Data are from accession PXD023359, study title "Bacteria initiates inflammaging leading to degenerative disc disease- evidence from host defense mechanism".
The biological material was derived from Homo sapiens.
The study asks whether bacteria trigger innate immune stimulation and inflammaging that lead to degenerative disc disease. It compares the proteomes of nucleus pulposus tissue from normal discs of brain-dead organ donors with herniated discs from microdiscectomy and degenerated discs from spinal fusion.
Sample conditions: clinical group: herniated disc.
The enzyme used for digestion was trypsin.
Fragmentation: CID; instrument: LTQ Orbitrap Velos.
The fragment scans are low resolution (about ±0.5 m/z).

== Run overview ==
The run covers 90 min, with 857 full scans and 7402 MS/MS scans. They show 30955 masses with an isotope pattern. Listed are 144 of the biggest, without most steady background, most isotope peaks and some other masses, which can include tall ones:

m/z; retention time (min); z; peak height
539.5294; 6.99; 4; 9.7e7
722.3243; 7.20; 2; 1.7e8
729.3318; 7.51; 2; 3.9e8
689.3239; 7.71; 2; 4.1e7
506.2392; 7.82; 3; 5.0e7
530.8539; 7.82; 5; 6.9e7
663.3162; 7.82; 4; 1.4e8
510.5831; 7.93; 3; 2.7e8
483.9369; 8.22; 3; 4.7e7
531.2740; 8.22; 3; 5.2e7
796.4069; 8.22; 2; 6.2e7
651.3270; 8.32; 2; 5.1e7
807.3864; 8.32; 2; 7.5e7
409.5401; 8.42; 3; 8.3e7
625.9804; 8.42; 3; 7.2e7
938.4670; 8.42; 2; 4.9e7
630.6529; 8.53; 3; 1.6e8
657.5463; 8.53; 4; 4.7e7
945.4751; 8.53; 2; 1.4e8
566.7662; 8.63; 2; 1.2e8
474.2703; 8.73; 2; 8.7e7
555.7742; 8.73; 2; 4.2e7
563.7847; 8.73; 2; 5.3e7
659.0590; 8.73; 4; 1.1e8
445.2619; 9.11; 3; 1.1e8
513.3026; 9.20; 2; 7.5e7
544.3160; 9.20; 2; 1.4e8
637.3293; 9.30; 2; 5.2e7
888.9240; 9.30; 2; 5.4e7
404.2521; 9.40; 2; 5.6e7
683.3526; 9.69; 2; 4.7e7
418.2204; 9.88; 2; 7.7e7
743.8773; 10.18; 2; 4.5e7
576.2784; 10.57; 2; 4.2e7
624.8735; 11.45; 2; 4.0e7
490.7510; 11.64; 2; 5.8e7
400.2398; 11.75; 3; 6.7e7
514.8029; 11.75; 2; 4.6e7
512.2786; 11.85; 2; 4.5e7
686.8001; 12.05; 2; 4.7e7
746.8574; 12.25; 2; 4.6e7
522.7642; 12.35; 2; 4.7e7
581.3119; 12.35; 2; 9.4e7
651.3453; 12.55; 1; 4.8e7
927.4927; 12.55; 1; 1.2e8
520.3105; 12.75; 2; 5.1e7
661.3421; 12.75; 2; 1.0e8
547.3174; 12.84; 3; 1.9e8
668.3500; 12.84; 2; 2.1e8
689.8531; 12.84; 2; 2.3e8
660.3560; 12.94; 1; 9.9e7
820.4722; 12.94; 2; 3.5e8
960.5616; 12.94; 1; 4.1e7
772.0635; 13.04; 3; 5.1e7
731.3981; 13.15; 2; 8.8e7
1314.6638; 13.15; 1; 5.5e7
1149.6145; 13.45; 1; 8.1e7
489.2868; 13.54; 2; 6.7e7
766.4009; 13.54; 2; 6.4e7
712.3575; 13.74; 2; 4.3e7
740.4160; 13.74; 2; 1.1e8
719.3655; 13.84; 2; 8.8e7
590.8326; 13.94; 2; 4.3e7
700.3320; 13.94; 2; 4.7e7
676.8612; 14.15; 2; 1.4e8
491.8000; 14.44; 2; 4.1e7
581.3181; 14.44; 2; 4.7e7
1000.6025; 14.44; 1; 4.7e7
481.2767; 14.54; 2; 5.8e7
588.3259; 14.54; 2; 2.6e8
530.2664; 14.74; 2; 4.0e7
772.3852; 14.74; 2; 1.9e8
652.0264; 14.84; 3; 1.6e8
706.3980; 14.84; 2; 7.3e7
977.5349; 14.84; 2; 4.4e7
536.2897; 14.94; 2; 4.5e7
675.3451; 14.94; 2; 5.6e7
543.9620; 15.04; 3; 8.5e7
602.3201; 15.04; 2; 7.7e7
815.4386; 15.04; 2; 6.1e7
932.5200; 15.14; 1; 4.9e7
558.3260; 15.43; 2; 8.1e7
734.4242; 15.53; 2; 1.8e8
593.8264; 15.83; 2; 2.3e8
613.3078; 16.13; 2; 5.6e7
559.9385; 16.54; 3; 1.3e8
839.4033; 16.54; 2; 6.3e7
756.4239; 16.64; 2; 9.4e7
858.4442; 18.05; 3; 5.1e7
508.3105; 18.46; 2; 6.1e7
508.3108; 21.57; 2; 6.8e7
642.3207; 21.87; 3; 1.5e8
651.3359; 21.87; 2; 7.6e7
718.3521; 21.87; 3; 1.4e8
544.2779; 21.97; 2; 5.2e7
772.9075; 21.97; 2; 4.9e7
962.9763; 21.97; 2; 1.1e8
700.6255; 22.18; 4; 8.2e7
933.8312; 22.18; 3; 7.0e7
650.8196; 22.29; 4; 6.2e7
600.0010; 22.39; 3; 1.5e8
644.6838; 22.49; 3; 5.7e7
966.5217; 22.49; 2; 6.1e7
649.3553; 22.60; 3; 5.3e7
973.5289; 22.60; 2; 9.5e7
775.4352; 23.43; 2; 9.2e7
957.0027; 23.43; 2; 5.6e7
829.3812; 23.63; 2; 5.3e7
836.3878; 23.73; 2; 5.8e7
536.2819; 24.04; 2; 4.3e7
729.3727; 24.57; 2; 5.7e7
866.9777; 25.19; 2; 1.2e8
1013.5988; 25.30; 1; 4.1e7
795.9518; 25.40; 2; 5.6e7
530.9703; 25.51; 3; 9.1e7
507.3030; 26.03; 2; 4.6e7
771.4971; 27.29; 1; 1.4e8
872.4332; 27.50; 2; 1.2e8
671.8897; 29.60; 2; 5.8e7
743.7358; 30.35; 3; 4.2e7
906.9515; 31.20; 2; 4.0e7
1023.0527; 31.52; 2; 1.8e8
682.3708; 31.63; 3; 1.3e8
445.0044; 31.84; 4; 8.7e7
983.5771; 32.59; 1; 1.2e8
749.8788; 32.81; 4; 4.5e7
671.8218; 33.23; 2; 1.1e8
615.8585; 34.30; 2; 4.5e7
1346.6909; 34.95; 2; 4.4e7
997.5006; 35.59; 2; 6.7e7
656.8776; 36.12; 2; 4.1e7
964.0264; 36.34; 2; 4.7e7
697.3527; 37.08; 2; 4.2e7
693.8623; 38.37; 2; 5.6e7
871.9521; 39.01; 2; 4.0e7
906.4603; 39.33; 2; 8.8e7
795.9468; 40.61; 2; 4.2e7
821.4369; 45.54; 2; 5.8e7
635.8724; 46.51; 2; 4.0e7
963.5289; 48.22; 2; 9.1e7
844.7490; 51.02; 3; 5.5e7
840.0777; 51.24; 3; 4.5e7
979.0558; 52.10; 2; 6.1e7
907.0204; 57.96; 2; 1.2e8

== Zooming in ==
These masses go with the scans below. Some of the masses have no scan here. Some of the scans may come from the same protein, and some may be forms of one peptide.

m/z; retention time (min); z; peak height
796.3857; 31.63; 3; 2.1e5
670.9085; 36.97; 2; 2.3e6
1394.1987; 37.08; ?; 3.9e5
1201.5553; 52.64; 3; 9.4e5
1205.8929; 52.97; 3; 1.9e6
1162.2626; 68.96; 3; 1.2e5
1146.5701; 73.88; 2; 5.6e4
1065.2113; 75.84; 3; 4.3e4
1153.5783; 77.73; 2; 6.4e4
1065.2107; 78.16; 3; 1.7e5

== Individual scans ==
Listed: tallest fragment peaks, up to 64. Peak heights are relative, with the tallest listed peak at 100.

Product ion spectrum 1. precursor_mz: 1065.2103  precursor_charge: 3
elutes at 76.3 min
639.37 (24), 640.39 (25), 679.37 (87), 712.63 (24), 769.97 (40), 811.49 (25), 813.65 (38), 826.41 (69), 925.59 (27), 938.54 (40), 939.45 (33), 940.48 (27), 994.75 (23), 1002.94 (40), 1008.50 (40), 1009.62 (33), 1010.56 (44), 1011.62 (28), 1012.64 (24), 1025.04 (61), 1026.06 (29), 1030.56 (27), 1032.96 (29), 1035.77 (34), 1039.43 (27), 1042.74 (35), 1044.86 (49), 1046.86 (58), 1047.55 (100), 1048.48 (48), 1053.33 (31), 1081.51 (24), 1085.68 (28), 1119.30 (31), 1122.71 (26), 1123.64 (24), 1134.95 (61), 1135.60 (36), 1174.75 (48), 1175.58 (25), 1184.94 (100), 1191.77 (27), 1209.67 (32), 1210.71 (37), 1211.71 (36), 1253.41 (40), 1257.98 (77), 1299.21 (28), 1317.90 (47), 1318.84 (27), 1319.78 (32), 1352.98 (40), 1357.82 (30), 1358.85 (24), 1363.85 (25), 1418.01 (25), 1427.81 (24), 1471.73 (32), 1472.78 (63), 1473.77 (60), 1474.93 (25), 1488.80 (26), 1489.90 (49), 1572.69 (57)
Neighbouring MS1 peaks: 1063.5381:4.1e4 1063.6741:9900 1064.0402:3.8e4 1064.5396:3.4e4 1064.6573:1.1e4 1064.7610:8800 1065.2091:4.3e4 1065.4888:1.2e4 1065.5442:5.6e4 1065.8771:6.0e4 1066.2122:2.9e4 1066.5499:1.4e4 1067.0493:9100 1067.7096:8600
Ranked matches: no reliable match

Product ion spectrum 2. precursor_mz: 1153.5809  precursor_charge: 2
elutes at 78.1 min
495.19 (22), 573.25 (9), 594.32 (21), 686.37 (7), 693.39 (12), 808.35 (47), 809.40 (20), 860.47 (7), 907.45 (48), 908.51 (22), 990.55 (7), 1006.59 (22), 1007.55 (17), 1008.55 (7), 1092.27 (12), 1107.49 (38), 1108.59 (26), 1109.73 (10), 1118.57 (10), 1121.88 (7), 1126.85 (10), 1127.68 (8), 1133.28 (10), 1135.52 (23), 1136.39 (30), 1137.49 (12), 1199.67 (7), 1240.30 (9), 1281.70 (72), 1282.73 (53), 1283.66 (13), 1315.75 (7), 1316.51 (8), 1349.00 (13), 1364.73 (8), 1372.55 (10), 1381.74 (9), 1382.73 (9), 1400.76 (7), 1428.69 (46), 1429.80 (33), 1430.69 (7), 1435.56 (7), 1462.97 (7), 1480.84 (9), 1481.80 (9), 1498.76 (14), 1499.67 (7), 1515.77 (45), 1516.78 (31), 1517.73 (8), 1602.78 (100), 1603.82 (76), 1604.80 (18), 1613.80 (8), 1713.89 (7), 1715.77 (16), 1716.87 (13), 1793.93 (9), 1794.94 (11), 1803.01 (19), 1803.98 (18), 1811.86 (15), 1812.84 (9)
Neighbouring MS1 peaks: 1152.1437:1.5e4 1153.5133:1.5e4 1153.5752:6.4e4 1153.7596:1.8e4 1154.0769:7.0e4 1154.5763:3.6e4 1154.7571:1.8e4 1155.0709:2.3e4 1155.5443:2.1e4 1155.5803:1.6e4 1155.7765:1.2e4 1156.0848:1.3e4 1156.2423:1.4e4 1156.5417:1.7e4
Ranked matches:
#1 INEFSISSFC[+71.0371]TVVDVVNFSK (0.90)
What each peak is: 1602.78 (y14), 1603.82 (y14+i), 1281.70 (y11), 1282.73 (y11+i), 907.45 (y8), 808.35 (y7), 1428.69 (y12), 1515.77 (y13), 1107.49 (y10), 1429.80 (y12+i), 1516.78 (y13+i), 1108.59 (y10+i), 1006.59 (y9), 495.19 (y4), 908.51 (y8+i), 594.32 (y5), 809.40 (y7+i), 1803.01 (y16), 1803.98 (y16+i), 1715.77 (y15), 1811.86 (b16), 1498.76 (b13), 1716.87 (y15+i), 693.39 (y6), 573.25 (b5-18), 1793.93 (b16-18), 1812.84 (b16+i), 1613.80 (b14), 860.47 (b8-18), 1499.67 (b13+i), 686.37 (b6-18), 1199.67 (b10)

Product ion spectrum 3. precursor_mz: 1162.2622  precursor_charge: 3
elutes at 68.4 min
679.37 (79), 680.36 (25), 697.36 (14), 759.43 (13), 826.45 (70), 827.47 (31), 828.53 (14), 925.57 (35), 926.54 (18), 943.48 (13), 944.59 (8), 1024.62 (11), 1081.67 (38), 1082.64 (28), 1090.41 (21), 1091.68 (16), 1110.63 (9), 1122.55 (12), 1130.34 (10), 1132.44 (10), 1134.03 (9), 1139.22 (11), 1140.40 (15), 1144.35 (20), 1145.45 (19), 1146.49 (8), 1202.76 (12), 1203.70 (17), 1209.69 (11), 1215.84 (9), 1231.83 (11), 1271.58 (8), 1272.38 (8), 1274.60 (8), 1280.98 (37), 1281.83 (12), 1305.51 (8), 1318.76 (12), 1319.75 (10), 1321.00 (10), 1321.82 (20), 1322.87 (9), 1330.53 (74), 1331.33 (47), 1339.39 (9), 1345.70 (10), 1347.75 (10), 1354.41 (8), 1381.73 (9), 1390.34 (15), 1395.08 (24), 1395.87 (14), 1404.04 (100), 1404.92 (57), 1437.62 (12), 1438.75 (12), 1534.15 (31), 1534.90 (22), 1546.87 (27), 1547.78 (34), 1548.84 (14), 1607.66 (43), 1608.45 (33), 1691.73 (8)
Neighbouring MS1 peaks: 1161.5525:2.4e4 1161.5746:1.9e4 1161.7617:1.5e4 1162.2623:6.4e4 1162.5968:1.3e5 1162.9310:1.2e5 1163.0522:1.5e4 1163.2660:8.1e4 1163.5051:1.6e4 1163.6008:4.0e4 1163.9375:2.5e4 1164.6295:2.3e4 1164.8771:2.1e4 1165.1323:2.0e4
Ranked matches:
#1 YKC[+57.0215]EVIEGLEDD[+14.0157]TVVVALDLQGVVFPYFPR (0.10)
#2 YKC[+57.0215]EVIEGLED[+14.0157]DTVVVALDLQGVVFPYFPR (0.10)
#3 YKC[+57.0215]EVIEGLE[+14.0157]DDTVVVALDLQGVVFPYFPR (0.05)
#4 YKC[+57.0215]EVIEGLEDDTVVVALD[+14.0157]LQGVVFPYFPR (0.05)
#5 another sequence or form (0.70)
What each peak is for the leading candidate: 1404.04 (b25(2+)), 679.37 (y5), 1330.53 (b24(2+)), 826.45 (y6), 1607.66 (b28(2+)), 1081.67 (y9), 1280.98 (b23(2+)), 925.57 (y7), 1534.15 (b27(2+)), 827.47 (y6+i), 1082.64 (y9+i), 926.54 (y7+i), 1203.70 (b10-18), 1202.76 (b21(2+)), 1209.69 (y10), 1024.62 (y8)

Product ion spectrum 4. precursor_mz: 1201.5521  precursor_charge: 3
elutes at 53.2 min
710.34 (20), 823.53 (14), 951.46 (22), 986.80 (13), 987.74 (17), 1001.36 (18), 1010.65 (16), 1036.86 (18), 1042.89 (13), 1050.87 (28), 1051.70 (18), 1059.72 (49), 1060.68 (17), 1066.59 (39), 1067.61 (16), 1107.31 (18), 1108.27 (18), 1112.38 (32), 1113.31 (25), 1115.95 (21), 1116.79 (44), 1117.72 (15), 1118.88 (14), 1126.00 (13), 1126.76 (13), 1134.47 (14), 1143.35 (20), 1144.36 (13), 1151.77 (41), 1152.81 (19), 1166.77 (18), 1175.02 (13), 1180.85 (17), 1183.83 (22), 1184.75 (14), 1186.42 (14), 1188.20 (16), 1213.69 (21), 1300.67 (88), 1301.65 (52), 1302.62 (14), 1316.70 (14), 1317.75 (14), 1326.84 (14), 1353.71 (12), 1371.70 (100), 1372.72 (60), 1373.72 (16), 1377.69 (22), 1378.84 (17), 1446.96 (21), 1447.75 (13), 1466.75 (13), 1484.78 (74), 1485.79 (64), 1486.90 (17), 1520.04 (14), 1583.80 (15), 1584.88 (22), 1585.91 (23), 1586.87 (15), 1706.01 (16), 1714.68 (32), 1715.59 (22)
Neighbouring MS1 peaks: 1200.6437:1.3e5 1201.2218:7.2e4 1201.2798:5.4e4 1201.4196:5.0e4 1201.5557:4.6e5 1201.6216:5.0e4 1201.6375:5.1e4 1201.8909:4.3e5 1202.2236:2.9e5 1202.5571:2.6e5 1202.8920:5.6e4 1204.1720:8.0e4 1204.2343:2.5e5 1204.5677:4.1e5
Ranked matches:
#1 YNLNFHEAQQAC[+57.0215]LDQDAVIASFDQLYDAWR as its M+1 isotope (0.25)
#2 YN[+0.9840]LNFHEAQQAC[+57.0215]LDQDAVIASFDQLYDAWR (0.15)
#3 YNLN[+0.9840]FHEAQQAC[+57.0215]LDQDAVIASFDQLYDAWR (0.15)
#4 YNLNFHEAQQ[+0.9840]AC[+57.0215]LDQDAVIASFDQLYDAWR (0.10)
#5 another sequence or form (0.35)
What each peak is for the leading candidate: 1371.70 (y11), 1300.67 (y10), 1484.78 (y12), 1485.79 (y12+i), 1372.72 (y11+i), 1301.65 (y10+i), 1059.72 (b18(2+)), 1151.77 (b20(2+)), 1066.59 (y8), 1714.68 (b29(2+)), 1585.91 (b27(2+)), 951.46 (y7), 1446.96 (b25(2+)), 1213.69 (y9), 710.34 (y5), 1107.31 (b19-18(2+)), 1067.61 (y8+i), 1583.80 (y13), 1316.70 (b11), 823.53 (y6), 1317.75 (b11+i), 1466.75 (y12-18 or y25-18(2+)), 1353.71 (y11-18)

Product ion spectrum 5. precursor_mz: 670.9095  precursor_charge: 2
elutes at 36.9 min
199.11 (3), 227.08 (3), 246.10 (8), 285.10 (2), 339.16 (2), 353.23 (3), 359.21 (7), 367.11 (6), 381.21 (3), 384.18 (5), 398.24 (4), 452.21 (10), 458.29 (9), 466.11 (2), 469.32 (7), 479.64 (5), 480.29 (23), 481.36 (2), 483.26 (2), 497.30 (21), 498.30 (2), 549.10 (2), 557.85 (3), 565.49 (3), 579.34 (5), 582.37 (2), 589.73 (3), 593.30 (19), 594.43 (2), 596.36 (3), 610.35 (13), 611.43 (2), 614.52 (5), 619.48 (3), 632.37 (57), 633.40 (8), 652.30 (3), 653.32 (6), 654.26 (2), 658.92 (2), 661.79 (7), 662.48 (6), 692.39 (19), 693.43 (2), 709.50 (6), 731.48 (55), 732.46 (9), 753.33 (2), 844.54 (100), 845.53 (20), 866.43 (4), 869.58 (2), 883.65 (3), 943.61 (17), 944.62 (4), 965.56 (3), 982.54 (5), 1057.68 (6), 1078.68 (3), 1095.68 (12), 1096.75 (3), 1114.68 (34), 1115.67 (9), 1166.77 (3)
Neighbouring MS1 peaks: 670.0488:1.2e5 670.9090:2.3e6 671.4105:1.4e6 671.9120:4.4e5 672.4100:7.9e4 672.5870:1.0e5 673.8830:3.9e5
Ranked matches:
#1 LLGNVLVC[+71.0371]VLAR (0.90)
What each peak is: 844.54 (y7), 632.37 (y5), 731.48 (y6), 1114.68 (y10), 480.29 (b5-17), 497.30 (b5), 845.53 (y7+i), 593.30 (b6-17), 692.39 (b7-17), 943.61 (y8), 610.35 (b6), 1095.68 (b10), 1115.67 (y10+i), 732.46 (y6+i), 458.29 (y4), 633.40 (y5+i), 246.10 (y2), 469.32 (a5), 359.21 (y3), 709.50 (b7), 1057.68 (y9), 982.54 (b9), 398.24 (b4), 944.62 (y8+i), 866.43 (b8-17), 381.21 (b4-17), 557.85 (y10(2+)), 1166.77 (b11), 227.08 (b2), 965.56 (b9-17), 883.65 (b8), 1096.75 (b10+i), 1078.68 (b10-17), 199.11 (a2), 693.43 (b7-17+i), 582.37 (a6), 481.36 (b5-17+i), 611.43 (b6+i), 594.43 (b6-17+i), 498.30 (b5+i)

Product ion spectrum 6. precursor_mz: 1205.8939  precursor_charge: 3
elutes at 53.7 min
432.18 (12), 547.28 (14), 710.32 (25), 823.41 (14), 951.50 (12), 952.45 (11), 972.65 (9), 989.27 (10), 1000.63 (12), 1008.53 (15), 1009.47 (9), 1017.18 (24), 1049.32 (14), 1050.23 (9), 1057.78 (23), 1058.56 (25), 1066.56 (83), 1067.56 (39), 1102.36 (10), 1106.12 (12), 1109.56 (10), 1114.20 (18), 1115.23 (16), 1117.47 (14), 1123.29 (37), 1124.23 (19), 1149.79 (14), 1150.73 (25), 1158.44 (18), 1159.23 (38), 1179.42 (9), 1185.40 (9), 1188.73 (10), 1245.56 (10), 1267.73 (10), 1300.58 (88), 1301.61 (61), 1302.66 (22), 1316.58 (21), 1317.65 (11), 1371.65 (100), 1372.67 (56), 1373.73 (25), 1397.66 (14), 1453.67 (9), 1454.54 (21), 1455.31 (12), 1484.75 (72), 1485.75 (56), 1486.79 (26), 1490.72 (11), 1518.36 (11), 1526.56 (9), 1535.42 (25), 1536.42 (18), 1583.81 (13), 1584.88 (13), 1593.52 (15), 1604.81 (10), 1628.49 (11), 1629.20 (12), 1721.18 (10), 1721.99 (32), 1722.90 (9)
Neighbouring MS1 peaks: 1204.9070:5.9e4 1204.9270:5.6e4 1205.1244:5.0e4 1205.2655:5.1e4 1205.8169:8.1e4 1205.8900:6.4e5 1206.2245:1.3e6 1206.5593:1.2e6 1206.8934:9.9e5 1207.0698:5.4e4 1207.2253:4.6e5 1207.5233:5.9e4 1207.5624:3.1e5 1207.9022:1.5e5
Ranked matches:
#1 YNLNFHEAQQAC[+71.0371]LDQDAVIASFDQLYDAWR (0.70)
#2 another sequence or form (0.30)
What each peak is: 1371.65 (y11), 1300.58 (y10), 1066.56 (y8 or b18(2+)), 1484.75 (y12), 1301.61 (y10+i), 1372.67 (y11+i), 1485.75 (y12+i), 1123.29 (b19(2+)), 1535.42 (b26(2+)), 1150.73 (y19(2+)), 710.32 (y5), 1017.18 (b17(2+)), 1316.58 (b11), 1158.44 (b20(2+)), 823.41 (y6), 1117.47 (b9), 547.28 (y4), 1583.81 (y13), 1584.88 (y13+i), 951.50 (y7), 432.18 (y3), 1317.65 (b11+i), 1628.49 (b28(2+)), 1490.72 (b12), 1245.56 (b10), 1721.18 (b29(2+)), 972.65 (b16-18(2+)), 1453.67 (b25(2+))

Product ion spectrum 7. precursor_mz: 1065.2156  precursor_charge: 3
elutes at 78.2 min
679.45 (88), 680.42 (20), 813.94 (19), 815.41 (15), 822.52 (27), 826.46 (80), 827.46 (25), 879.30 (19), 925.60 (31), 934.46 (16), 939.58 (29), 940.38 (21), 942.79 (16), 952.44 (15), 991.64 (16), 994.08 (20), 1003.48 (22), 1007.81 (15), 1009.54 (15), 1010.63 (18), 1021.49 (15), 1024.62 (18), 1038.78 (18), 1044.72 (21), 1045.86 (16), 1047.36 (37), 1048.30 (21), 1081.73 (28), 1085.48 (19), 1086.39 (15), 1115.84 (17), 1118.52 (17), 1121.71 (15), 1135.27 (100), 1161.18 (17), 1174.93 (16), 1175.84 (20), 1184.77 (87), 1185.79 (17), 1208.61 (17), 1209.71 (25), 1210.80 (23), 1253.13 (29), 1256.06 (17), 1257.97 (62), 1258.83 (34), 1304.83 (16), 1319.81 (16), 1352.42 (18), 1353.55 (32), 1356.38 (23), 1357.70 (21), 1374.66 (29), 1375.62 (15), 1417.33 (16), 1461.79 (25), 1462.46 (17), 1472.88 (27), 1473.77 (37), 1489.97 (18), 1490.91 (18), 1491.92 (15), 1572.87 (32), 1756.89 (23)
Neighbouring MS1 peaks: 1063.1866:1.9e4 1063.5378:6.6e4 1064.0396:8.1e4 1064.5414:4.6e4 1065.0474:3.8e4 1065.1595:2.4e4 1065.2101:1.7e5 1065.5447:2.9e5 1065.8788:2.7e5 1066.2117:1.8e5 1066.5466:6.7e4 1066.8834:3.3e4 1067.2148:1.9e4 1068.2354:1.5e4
Ranked matches:
#1 C[+71.0371]EVIEGLEDDTVVVALDLQGVVFPYFPR (0.35)
#2 another sequence or form (0.65)
What each peak is: 1135.27 (b21(2+)), 679.45 (y5), 1184.77 (b22(2+)), 826.46 (y6), 1257.97 (b23(2+)), 1473.77 (b13), 1572.87 (b14), 925.60 (y7), 1374.66 (b12), 1081.73 (y9), 822.52 (b15(2+)), 1209.71 (y10), 1461.79 (b26(2+)), 827.46 (y6+i), 1210.80 (y10+i), 1756.89 (b16), 1175.84 (b22-18(2+)), 680.42 (y5+i), 879.30 (b16(2+)), 1010.63 (y18(2+)), 1024.62 (y8), 1304.83 (y11-18), 815.41 (b7), 1375.62 (b12+i)

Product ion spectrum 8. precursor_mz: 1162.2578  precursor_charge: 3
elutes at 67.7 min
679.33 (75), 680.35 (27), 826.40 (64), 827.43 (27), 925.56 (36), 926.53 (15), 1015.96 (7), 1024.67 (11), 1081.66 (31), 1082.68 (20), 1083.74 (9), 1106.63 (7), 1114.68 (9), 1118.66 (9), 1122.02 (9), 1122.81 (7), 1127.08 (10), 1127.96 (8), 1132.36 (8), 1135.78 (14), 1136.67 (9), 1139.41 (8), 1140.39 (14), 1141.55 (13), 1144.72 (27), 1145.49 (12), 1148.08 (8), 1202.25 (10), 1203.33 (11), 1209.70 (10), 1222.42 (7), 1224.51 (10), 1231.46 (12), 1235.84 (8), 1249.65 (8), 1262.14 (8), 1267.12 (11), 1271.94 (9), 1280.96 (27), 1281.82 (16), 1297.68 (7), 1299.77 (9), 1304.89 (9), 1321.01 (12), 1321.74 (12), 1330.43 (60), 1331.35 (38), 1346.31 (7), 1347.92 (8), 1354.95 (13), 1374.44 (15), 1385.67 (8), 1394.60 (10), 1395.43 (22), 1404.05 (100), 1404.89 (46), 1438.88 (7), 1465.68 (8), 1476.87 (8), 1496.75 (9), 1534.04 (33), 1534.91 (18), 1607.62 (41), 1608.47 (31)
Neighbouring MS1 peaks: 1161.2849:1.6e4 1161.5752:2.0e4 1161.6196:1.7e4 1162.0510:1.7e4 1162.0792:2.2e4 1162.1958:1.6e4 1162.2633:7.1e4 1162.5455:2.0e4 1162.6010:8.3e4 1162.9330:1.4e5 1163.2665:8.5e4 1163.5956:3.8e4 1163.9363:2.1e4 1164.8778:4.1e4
Ranked matches: no reliable match

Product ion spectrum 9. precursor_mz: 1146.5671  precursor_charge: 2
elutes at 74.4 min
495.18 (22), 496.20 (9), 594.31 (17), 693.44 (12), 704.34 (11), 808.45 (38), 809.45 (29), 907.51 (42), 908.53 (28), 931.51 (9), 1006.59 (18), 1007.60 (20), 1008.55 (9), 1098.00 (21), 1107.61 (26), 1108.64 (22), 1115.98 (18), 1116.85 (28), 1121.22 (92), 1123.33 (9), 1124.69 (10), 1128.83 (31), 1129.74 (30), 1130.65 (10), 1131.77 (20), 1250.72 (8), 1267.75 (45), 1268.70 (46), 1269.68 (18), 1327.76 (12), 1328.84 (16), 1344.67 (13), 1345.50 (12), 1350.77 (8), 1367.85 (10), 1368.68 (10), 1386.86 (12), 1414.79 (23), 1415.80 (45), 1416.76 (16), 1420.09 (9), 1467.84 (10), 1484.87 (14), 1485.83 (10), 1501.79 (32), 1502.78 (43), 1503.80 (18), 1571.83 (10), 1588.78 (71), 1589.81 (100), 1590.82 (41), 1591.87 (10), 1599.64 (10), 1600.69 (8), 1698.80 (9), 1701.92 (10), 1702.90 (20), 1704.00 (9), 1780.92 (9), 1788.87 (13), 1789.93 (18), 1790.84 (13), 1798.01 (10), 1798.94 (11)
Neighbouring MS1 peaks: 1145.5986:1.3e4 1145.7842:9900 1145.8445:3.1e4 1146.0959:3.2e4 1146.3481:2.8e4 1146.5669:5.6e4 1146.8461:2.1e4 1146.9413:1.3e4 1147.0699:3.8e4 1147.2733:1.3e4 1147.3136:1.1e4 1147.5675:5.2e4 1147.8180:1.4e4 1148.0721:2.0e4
Compared with scan 2, this peptide measures about 14.03 Da lighter. Shared peaks include that scan's y4, y5, y6, y7, y8, y9 and y10. Shifted by that mass: scan 2's b14 to 1599.64, b16 to 1798.01, y11 to 1267.75, y12 to 1414.79, y13 to 1501.79.
Ranked matches:
#1 INEFSISSFC[+57.0215]TVVDVVNFSK (0.99)
What each peak is: 1588.78 (y14), 1267.75 (y11), 907.51 (y8), 808.45 (y7), 1501.79 (y13), 908.53 (y8+i), 1107.61 (y10), 1414.79 (y12), 1108.64 (y10+i), 495.18 (y4), 1007.60 (b9-18), 1006.59 (y9), 594.31 (y5), 1788.87 (y16), 693.44 (y6), 1798.94 (b16+i), 704.34 (b6), 1701.92 (y15), 1599.64 (b14), 1798.01 (b16), 496.20 (y4+i), 1780.92 (b16-17), 1698.80 (b15), 1600.69 (b14+i)

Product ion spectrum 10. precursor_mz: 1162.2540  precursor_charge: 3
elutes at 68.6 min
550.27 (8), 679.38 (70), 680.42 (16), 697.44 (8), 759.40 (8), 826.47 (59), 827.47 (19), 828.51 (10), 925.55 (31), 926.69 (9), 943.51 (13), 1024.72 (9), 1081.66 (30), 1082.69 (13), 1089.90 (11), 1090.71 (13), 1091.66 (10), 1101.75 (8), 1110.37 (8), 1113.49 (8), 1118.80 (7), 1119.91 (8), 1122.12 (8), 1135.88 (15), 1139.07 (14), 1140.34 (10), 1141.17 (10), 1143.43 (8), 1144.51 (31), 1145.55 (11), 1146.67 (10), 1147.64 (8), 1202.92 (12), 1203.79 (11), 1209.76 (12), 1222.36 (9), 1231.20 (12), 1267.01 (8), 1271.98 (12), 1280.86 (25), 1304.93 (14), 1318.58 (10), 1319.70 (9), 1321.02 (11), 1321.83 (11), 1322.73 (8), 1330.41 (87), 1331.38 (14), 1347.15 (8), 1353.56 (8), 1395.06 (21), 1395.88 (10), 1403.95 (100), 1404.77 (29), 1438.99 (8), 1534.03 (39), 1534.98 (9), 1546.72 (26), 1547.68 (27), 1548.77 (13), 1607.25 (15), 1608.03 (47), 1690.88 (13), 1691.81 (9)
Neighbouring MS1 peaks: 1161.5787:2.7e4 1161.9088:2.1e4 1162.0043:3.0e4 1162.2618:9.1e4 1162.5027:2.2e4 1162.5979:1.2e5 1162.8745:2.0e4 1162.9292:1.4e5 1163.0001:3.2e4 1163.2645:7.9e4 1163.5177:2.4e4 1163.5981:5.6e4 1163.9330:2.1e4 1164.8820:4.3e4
Ranked matches:
#1 YKC[+57.0215]EVIE[+14.0157]GLEDDTVVVALDLQGVVFPYFPR (0.10)
#2 YKC[+57.0215]EVIEGLEDDTVVVALD[+14.0157]LQGVVFPYFPR (0.10)
#3 YKC[+57.0215]EVIEGLE[+14.0157]DDTVVVALDLQGVVFPYFPR (0.05)
#4 YKC[+57.0215]EVIEGLEDD[+14.0157]TVVVALDLQGVVFPYFPR (0.05)
#5 another sequence or form (0.70)
What each peak is for the leading candidate: 1403.95 (b25(2+)), 1330.41 (b24(2+)), 679.38 (y5), 826.47 (y6), 1534.03 (b27(2+)), 925.55 (y7), 1081.66 (y9), 1280.86 (b23(2+)), 827.47 (y6+i), 1607.25 (b28(2+)), 1082.69 (y9+i), 1231.20 (b22(2+)), 1202.92 (b21(2+)), 1209.76 (y10), 1222.36 (b22-18(2+)), 926.69 (y7+i), 1024.72 (b18(2+) or y8), 1347.15 (y24(2+)), 1267.01 (y23-17(2+))

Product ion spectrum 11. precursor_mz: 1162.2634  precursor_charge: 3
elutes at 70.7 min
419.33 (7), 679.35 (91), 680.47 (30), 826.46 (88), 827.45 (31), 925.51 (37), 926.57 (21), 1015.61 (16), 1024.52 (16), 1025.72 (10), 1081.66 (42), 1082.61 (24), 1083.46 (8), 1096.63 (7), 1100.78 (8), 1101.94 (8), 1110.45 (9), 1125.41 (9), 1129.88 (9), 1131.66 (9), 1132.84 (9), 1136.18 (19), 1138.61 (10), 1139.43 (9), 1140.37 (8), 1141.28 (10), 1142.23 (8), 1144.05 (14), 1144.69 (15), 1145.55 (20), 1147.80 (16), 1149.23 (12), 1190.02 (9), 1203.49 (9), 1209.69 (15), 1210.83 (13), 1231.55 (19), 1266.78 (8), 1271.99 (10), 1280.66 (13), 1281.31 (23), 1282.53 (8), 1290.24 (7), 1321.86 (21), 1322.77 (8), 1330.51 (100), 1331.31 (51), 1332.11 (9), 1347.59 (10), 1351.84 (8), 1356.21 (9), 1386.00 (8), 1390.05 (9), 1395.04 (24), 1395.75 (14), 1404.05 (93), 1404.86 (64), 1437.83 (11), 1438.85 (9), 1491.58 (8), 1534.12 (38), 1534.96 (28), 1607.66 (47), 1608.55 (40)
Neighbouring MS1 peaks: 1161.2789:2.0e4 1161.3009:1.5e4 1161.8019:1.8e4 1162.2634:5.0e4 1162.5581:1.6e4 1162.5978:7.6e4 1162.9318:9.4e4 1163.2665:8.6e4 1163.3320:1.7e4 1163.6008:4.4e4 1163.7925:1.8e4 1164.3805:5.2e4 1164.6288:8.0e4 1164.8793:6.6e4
Ranked matches:
#1 YKC[+57.0215]EVIE[+14.0157]GLEDDTVVVALDLQGVVFPYFPR (0.15)
#2 YKC[+57.0215]EVIEGLE[+14.0157]DDTVVVALDLQGVVFPYFPR (0.05)
#3 YKC[+57.0215]E[+14.0157]VIEGLEDDTVVVALDLQGVVFPYFPR (0.05)
#4 another sequence or form (0.75)
What each peak is for the leading candidate: 1330.51 (b24(2+)), 1404.05 (b25(2+)), 679.35 (y5), 826.46 (y6), 1607.66 (b28(2+)), 1081.66 (y9), 1534.12 (b27(2+)), 925.51 (y7), 827.45 (y6+i), 680.47 (y5+i), 1082.61 (y9+i), 926.57 (y7+i), 1231.55 (b22(2+)), 1015.61 (b18-18(2+)), 1024.52 (y8 or b18(2+)), 1209.69 (y10), 1210.83 (y10+i), 1280.66 (b23(2+)), 1437.83 (y12), 1138.61 (b20(2+)), 1125.41 (y20(2+)), 1190.02 (y21(2+)), 1438.85 (y12+i), 1322.77 (y11), 419.33 (y3)

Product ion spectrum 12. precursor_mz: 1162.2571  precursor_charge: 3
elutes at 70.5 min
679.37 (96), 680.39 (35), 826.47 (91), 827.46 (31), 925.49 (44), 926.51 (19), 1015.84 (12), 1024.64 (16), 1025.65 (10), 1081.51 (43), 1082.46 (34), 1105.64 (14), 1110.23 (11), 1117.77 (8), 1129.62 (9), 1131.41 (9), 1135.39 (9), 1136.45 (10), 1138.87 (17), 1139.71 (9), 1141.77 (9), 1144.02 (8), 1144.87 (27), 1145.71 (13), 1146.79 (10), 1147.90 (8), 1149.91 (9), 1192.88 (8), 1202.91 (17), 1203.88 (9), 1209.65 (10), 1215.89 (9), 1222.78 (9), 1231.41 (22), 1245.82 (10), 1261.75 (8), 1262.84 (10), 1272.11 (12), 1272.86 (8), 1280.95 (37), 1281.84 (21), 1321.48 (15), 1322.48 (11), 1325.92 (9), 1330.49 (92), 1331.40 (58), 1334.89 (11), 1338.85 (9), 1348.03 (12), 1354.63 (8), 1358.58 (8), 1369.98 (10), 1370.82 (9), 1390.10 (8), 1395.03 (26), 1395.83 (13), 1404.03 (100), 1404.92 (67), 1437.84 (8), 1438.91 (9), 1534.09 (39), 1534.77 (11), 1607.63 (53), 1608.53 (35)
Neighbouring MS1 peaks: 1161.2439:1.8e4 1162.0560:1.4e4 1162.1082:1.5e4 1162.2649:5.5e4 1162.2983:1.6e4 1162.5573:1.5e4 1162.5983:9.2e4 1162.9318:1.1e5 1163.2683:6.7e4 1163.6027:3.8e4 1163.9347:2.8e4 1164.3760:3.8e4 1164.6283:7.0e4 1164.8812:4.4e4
Ranked matches:
#1 YKC[+57.0215]EVIEGLE[+14.0157]DDTVVVALDLQGVVFPYFPR (0.10)
#2 YKC[+57.0215]EVIE[+14.0157]GLEDDTVVVALDLQGVVFPYFPR (0.05)
#3 YKC[+57.0215]EVIEGLED[+14.0157]DTVVVALDLQGVVFPYFPR (0.05)
#4 YKC[+57.0215]EVIEGLEDD[+14.0157]TVVVALDLQGVVFPYFPR (0.05)
#5 another sequence or form (0.75)
What each peak is for the leading candidate: 1404.03 (b25(2+)), 679.37 (y5), 1330.49 (b24(2+)), 826.47 (y6), 1607.63 (b28(2+)), 925.49 (y7), 1081.51 (y9), 1534.09 (b27(2+)), 1280.95 (b23(2+)), 1082.46 (y9+i), 827.46 (y6+i), 1231.41 (b22(2+)), 926.51 (y7+i), 1138.87 (b20(2+)), 1202.91 (b21(2+)), 1024.64 (y8 or b18(2+)), 1209.65 (y10), 1438.91 (y12+i), 1129.62 (b20-18(2+)), 1437.84 (y12)

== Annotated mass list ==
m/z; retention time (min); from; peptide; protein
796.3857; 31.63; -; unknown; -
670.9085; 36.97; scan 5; LLGNVLVC[+71.0371]VLAR; HBD (or a close relative)
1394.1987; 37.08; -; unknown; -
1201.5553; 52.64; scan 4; YNLNFHEAQQAC[+57.0215]LDQDAVIASFDQLYDAWR as its M+1 isotope (only a guess); HAPLN1, if the peptide is right
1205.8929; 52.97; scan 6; YNLNFHEAQQAC[+71.0371]LDQDAVIASFDQLYDAWR (uncertain); HAPLN1, if the peptide is right
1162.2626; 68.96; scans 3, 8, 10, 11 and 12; YKC[+57.0215]EVIE[+14.0157]GLEDDTVVVALDLQGVVFPYFPR (only a guess); HAPLN1, if the peptide is right
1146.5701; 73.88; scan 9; INEFSISSFC[+57.0215]TVVDVVNFSK; FMOD
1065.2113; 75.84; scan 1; unknown; -
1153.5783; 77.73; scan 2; INEFSISSFC[+71.0371]TVVDVVNFSK; FMOD
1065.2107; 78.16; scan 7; C[+71.0371]EVIEGLEDDTVVVALDLQGVVFPYFPR (only a guess); HAPLN1, if the peptide is right